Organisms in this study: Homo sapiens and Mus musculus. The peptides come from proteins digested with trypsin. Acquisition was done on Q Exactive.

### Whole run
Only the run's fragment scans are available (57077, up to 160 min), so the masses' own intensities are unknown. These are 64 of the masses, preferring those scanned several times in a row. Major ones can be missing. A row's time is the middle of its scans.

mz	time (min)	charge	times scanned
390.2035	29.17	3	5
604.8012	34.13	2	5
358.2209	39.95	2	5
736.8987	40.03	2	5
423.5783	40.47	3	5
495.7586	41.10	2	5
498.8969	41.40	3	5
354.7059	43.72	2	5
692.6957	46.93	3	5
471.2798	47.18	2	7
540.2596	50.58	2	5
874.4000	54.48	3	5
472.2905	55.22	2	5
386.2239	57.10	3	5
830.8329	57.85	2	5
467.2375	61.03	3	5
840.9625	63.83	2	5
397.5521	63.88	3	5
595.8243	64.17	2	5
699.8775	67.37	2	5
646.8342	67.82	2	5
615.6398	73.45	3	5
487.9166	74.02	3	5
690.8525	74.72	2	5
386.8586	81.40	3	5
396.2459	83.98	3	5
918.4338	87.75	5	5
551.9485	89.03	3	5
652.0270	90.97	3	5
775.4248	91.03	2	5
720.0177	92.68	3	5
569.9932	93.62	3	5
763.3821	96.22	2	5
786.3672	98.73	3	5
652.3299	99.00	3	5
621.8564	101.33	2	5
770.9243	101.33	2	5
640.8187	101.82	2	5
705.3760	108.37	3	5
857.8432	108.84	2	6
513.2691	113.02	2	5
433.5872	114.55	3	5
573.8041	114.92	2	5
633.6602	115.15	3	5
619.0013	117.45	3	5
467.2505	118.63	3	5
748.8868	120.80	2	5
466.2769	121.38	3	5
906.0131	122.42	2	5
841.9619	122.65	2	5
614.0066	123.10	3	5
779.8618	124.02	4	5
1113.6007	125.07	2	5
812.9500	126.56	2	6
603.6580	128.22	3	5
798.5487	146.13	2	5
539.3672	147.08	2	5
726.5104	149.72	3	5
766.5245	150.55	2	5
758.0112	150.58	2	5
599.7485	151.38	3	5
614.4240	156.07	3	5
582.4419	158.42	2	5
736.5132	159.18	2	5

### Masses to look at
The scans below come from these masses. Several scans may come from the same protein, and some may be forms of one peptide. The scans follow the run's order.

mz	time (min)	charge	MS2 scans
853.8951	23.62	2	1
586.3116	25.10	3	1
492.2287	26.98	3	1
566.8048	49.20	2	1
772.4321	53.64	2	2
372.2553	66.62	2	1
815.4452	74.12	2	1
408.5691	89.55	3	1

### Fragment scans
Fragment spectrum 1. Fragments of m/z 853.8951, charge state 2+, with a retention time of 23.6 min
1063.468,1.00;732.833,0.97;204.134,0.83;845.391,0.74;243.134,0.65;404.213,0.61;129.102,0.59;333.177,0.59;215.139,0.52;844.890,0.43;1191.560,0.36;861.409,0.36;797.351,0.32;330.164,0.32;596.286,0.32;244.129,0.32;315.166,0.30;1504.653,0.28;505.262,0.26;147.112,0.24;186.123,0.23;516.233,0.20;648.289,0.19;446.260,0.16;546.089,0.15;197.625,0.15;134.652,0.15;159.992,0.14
Assigned peaks:
  129.102 y1-H2O
  147.112 y1
  186.123 y2-H2O
  204.134 y2
  215.139 a2
  243.134 b2
  244.129 int(DK)
  315.166 y3-H2O
  330.164 b3
  333.177 y3
  404.213 y4
  505.262 y5
  516.233 b5
  596.286 y11++
  732.833 y14++
  797.351 y15++
  844.890 precursor-H2O++
  845.391 precursor-NH3++
  861.409 y8
  1063.468 y10
  1191.560 y11
Matches: {"LESADKSDQNNTAEGK": "very strong"}
From: THUMP domain-containing protein 1 (THUMPD1, Q9NXG2)

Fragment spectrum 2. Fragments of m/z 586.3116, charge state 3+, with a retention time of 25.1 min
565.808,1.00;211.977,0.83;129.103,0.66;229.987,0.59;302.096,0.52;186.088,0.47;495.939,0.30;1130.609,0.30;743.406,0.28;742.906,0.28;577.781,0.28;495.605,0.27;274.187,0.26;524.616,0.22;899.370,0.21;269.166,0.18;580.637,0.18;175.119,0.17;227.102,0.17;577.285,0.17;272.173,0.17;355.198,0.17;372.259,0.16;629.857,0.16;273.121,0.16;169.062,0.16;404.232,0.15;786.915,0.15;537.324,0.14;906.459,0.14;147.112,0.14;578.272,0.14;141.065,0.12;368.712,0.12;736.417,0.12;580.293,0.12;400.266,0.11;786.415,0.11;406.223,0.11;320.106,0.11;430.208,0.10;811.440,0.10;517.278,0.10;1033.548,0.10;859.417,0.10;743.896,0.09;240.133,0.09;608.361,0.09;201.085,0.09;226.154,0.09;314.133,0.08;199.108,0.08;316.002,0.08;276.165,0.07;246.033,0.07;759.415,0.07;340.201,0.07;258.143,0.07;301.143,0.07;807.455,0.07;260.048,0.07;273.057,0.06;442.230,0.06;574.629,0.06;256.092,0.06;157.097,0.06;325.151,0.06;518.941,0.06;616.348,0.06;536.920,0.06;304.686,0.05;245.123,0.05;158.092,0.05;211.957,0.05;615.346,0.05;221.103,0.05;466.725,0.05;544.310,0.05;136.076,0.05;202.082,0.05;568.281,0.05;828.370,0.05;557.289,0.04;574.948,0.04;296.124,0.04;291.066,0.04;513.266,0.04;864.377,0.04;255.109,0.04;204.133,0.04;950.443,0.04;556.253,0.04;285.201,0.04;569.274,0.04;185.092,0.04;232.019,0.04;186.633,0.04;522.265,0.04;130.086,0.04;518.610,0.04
Assigned peaks:
  158.092 a2
  169.062 b2-NH3
  175.119 y1
  186.088 b2
  245.123 a3
  255.109 b3-H2O
  256.092 b3-NH3
  269.166 y4++
  272.173 y2
  273.121 b3
  296.124 int(SPE-H2O)
  304.686 y5++
  314.133 int(SPE)
  340.201 y6++
  355.198 int(PEK)
  368.712 y7++
  400.266 y3
  404.232 y8++
  442.230 int(SPEK)
  466.725 b9-H2O++
  495.605 y14+++
  495.939 y14+++ iso1
  517.278 y10++
  524.616 y15+++
  537.324 y4
  557.289 y11-NH3++
  565.808 y11++
  580.293 precursor-H2O+++
  580.637 precursor-NH3+++
  608.361 y5
  629.857 y12++
  736.417 y7
  742.906 y14++
  743.406 y14++ iso1
  786.415 y15++
  786.915 y15++ iso1
  807.455 y8
  950.443 b9
  1033.548 y10
  1130.609 y11
Matches: {"ANSPEKPPEAGAAHKPR": "strong"}
From: Leucine-rich repeat and WD repeat-containing protein 1 (LRWD1, Q9UFC0)

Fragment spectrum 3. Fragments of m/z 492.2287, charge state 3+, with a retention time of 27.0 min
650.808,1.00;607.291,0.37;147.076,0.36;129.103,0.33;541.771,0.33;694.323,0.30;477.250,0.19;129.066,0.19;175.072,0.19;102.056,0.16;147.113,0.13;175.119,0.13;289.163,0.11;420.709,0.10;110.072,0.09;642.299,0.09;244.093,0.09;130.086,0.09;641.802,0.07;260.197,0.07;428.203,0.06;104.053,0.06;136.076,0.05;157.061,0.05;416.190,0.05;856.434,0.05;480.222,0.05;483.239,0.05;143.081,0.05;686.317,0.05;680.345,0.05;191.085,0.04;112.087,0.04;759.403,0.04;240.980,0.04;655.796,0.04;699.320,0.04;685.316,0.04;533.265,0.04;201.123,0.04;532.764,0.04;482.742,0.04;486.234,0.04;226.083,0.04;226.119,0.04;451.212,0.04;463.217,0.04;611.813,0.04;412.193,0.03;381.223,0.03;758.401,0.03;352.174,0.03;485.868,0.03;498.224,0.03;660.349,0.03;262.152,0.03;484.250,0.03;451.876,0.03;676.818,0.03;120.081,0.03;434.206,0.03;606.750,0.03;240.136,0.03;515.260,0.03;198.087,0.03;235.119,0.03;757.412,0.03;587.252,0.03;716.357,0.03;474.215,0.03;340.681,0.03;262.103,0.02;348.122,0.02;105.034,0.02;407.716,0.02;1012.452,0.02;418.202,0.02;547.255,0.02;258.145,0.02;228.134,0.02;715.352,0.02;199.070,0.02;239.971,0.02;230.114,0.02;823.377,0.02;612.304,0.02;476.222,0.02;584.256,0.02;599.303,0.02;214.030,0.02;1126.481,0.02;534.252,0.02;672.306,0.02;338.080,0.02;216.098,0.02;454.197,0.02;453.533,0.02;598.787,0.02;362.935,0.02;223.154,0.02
Assigned peaks:
  102.056 imm. E
  104.053 imm. M
  110.072 imm. H
  112.087 imm. R-NH3
  147.076 a2
  157.061 b2-H2O
  175.072 b2
  175.119 y1
  244.093 b3-H2O
  262.103 b3
  289.163 y2
  348.122 int(SME)
  352.174 y5++
  412.193 y6-NH3++
  418.202 y3
  420.709 y6++
  434.206 y10+++
  463.217 y11+++
  477.250 y7++
  532.764 y8-H2O++
  533.265 y8-H2O++ iso1
  541.771 y8++
  547.255 y4
  607.291 y9++
  641.802 y10-H2O++
  642.299 y10-NH3++
  650.808 y10++
  685.316 y11-H2O++
  686.317 y5-NH3
  694.323 y11++
  823.377 y6-NH3
Matches: {"SSSMELHREENR": "very strong"}
From: DENN domain-containing protein 4C (DENND4C, Q5VZ89)

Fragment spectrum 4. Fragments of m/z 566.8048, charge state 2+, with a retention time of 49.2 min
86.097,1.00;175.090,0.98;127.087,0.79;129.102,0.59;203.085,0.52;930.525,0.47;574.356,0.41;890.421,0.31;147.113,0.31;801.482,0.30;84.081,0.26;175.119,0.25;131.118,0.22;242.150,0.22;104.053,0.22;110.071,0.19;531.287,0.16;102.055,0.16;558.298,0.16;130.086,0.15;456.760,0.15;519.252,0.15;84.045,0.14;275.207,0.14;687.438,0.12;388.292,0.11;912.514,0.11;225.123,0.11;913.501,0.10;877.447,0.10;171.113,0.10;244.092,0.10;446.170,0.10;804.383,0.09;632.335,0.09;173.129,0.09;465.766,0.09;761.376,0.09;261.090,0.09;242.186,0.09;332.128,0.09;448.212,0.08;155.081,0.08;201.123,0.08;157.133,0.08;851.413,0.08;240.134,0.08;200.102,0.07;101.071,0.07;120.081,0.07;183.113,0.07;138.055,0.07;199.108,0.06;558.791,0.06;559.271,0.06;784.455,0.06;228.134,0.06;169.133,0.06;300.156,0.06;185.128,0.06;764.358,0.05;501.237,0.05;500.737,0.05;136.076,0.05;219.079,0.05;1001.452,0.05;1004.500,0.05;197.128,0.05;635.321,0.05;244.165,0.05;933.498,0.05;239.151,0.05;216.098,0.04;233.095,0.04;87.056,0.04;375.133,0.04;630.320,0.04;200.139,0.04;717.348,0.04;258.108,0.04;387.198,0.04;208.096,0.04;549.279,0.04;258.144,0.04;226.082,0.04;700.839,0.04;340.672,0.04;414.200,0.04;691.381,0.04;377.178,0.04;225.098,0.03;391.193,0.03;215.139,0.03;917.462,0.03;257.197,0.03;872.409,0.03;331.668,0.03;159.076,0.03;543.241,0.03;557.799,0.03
Assigned peaks:
  84.045 imm. E-H2O
  84.081 imm. K-NH3
  86.097 imm. L/I
  87.056 imm. N
  102.055 imm. E
  104.053 imm. M
  129.102 y1-H2O
  130.086 y1-NH3
  147.113 y1
  171.113 int(IG)
  175.090 a2
  200.139 int(NI-CO)
  203.085 b2
  216.098 int(EN-CO)
  226.082 int(EN-H2O)
  228.134 int(NI)
  233.095 int(ME-CO)
  242.186 int(LK)
  244.092 int(EN)
  257.197 y2-H2O
  261.090 int(ME)
  275.207 y2
  300.156 int(IGE)
  332.128 b3
  375.133 int(MEN)
  388.292 y3
  414.200 int(ENIG)
  446.170 b4
  456.760 y8-H2O++
  465.766 y8++
  531.287 y9++
  557.799 precursor-H2O++
  574.356 y5
  687.438 y6
  784.455 y7-NH3
  801.482 y7
  912.514 y8-H2O
  913.501 y8-NH3
  930.525 y8
Matches: {"AMENIGELKK": "very strong"}
From: Probable ATP-dependent RNA helicase DDX46 (DDX46, Q7L014)

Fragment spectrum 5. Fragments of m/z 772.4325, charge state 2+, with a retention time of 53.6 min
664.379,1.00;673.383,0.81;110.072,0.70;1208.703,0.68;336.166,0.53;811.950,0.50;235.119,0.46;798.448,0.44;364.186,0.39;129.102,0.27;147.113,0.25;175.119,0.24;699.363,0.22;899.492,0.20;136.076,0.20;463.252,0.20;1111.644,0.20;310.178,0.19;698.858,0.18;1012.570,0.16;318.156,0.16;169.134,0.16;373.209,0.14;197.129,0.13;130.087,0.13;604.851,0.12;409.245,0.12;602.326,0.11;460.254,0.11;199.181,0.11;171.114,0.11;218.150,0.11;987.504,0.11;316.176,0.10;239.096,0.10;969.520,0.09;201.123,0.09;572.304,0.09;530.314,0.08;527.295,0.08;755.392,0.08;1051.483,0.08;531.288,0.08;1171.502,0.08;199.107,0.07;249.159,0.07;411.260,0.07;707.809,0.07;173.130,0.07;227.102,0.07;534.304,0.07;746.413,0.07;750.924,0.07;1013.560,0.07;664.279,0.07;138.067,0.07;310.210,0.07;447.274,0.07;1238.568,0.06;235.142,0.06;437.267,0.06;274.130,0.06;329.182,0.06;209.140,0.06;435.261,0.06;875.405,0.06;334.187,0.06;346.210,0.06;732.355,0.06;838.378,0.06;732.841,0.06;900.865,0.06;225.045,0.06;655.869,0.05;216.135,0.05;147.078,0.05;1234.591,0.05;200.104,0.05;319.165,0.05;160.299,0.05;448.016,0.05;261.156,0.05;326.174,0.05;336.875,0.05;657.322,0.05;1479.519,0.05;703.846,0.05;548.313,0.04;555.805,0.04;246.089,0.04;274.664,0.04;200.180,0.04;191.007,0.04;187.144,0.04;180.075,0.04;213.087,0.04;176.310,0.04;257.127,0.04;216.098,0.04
Assigned peaks:
  110.072 imm. H
  129.102 y1-H2O
  130.087 y1-NH3
  147.113 y1
  169.134 int(PV-CO)
  171.114 a2
  197.129 int(PV)
  199.107 b2
  200.104 int(QA)
  201.123 y2-NH3
  218.150 y2
  235.119 int(PH)
  310.210 int(PVL)
  318.156 b3-H2O
  329.182 y3-NH3
  334.187 int(HPV)
  336.166 b3
  346.210 y3
  411.260 int(PVLT)
  447.274 int(HPVL)
  460.254 y4
  531.288 y5
  602.326 y6
  604.851 y12++
  664.379 y13-H2O++
  673.383 y13++
  746.413 b7
  798.448 y8
  899.492 y9
  1012.570 y10
  1111.644 y11
  1208.703 y12
Matches: {"TPHPVLTPVAANQAK": "very strong"}
From: Nuclear pore complex protein Nup214 (NUP214, P35658)

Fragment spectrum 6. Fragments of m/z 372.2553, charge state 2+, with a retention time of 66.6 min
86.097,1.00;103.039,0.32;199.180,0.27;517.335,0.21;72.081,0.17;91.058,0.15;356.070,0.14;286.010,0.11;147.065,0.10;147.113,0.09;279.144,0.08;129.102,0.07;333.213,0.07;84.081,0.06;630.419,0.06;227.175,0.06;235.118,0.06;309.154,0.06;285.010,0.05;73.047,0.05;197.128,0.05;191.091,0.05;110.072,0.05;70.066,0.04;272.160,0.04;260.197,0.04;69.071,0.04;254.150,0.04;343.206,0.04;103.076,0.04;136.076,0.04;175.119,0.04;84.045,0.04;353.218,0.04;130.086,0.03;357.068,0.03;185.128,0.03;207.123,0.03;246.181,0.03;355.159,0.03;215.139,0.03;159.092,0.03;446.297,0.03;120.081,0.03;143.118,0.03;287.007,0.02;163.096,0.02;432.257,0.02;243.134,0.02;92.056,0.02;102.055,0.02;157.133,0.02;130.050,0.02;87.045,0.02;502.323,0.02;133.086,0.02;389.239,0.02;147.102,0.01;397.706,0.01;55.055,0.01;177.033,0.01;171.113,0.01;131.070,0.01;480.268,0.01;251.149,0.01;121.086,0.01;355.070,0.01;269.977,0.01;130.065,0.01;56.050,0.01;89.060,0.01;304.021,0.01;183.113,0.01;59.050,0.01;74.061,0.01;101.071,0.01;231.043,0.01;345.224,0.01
Assigned peaks:
  72.081 imm. V
  84.081 imm. K-NH3
  86.097 imm. L/I
  129.102 y1-H2O
  130.086 y1-NH3
  147.113 y1
  157.133 int(IA-CO)
  185.128 int(IA)
  199.180 a2
  215.139 y4-NH3++
  227.175 b2
  246.181 y2
  254.150 int(ALS-H2O)
  272.160 int(ALS)
  333.213 y3
  446.297 y4
  517.335 y5
  630.419 y6
Matches: {"IIALSVK": "strong"}
From: Small ribosomal subunit protein uS15m (MRPS15, P82914)

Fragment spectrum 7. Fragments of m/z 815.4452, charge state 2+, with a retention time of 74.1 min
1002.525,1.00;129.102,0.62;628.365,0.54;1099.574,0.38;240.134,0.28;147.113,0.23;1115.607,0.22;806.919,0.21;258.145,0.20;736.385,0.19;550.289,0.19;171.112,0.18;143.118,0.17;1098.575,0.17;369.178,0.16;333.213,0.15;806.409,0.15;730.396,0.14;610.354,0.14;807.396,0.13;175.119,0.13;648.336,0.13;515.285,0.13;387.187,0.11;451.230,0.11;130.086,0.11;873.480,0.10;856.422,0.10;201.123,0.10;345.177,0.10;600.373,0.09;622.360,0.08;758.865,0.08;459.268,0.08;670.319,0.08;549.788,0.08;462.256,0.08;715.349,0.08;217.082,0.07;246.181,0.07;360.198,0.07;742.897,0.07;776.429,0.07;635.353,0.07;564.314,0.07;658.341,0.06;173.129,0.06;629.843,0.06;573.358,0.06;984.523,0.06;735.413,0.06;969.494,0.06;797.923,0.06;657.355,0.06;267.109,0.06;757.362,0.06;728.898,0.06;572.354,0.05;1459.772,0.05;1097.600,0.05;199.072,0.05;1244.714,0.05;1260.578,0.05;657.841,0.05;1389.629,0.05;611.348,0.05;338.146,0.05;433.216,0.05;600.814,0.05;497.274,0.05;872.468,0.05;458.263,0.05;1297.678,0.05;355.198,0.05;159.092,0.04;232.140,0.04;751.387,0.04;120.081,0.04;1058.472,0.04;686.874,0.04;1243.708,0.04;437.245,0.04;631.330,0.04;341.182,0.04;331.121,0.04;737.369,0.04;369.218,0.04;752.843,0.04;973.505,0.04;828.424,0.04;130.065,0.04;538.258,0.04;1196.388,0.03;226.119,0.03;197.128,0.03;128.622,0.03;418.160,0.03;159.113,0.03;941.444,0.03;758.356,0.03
Assigned peaks:
  129.102 y1-H2O
  130.086 y1-NH3
  143.118 a2
  147.113 y1
  159.092 imm. W
  171.112 b2
  199.072 int(SE-H2O)
  217.082 int(SE)
  240.134 b3-H2O
  246.181 y2
  258.145 b3
  333.213 y3
  345.177 int(SEK)
  355.198 int(PEK)
  369.178 b4-H2O
  387.187 b4
  458.263 int(LSEK)
  462.256 y4
  497.274 b5-H2O
  515.285 b5
  600.373 a6
  610.354 b6-H2O
  622.360 y10++
  628.365 b6
  648.336 y5
  670.319 int(PEKWE)
  686.874 y11++
  730.396 y12++
  776.429 y6
  984.523 y8-H2O
  1002.525 y8
  1097.600 y9-H2O
  1098.575 y9-NH3
  1115.607 y9
  1243.708 y10
  1244.714 y10 iso1
  1297.678 b11
  1459.772 y12
Matches: {"GLSEKLPEKWESVK": "very strong"}
From: Ribosomal L1 domain-containing protein 1 (RSL1D1, O76021)
Further peaks fit a co-eluting peptide: LSDNTPEHYLVQGR [z=2] - y1 175.119, b2 201.123, y2 232.140, y3 360.198, y4 459.268, y5 572.354, y6 735.413, y7 872.468

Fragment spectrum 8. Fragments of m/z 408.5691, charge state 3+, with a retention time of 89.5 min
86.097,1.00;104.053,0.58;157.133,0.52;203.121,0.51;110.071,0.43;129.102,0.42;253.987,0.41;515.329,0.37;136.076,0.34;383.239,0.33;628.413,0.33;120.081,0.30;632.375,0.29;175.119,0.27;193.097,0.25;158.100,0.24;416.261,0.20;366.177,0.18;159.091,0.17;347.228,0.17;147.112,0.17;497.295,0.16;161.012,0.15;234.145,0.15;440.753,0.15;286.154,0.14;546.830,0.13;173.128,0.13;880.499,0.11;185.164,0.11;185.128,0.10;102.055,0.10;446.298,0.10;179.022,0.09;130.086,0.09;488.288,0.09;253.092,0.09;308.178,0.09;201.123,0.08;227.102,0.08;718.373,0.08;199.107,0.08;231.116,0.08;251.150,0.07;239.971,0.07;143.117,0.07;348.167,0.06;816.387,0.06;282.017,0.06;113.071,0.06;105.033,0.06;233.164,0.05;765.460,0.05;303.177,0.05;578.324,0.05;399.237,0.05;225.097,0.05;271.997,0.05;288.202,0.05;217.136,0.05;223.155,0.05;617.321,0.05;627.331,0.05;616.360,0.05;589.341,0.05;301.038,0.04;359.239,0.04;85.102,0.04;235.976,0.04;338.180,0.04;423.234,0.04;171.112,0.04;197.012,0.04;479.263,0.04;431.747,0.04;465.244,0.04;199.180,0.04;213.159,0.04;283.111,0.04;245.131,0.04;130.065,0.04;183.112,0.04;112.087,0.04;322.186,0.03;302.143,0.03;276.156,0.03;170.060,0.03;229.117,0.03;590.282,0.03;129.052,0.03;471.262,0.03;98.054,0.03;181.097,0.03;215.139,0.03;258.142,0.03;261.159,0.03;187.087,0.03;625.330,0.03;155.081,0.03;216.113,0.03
Assigned peaks:
  86.097 imm. L/I
  104.053 imm. M
  110.071 imm. H
  112.087 imm. R-NH3
  175.119 y1
  185.164 int(VL-CO)
  201.123 int(LD-CO)
  203.121 a2
  213.159 int(VL)
  223.155 int(HL-CO)
  225.097 int(DH-CO)
  229.117 int(LD)
  231.116 b2
  251.150 int(HL)
  253.092 int(DH)
  286.154 y2-NH3
  303.177 y2
  366.177 int(LDH)
  383.239 y6++
  399.237 y3-NH3
  416.261 y3
  431.747 y7-H2O++
  440.753 y7++
  465.244 int(VLDH)
  479.263 int(LDHL)
  488.288 y8-H2O++
  497.295 y8++
  515.329 y4
  546.830 y9++
  628.413 y5
  880.499 y7
Matches: {"MVLDHLVIQR": "very strong"}
From: Chromodomain-helicase-DNA-binding protein 1 (CHD1, O14646) (or a close relative)

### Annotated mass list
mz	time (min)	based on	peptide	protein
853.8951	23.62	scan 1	LESADKSDQNNTAEGK	THUMPD1
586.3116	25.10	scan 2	ANSPEKPPEAGAAHKPR	LRWD1
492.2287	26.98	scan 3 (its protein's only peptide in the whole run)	SSSMELHREENR	DENND4C (rests on one peptide)
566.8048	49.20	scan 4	AMENIGELKK	DDX46
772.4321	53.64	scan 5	TPHPVLTPVAANQAK	NUP214
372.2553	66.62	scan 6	IIALSVK	MRPS15
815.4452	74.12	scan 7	GLSEKLPEKWESVK	RSL1D1
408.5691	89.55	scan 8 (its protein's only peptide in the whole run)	MVLDHLVIQR	CHD1 (or a close relative) (rests on one peptide)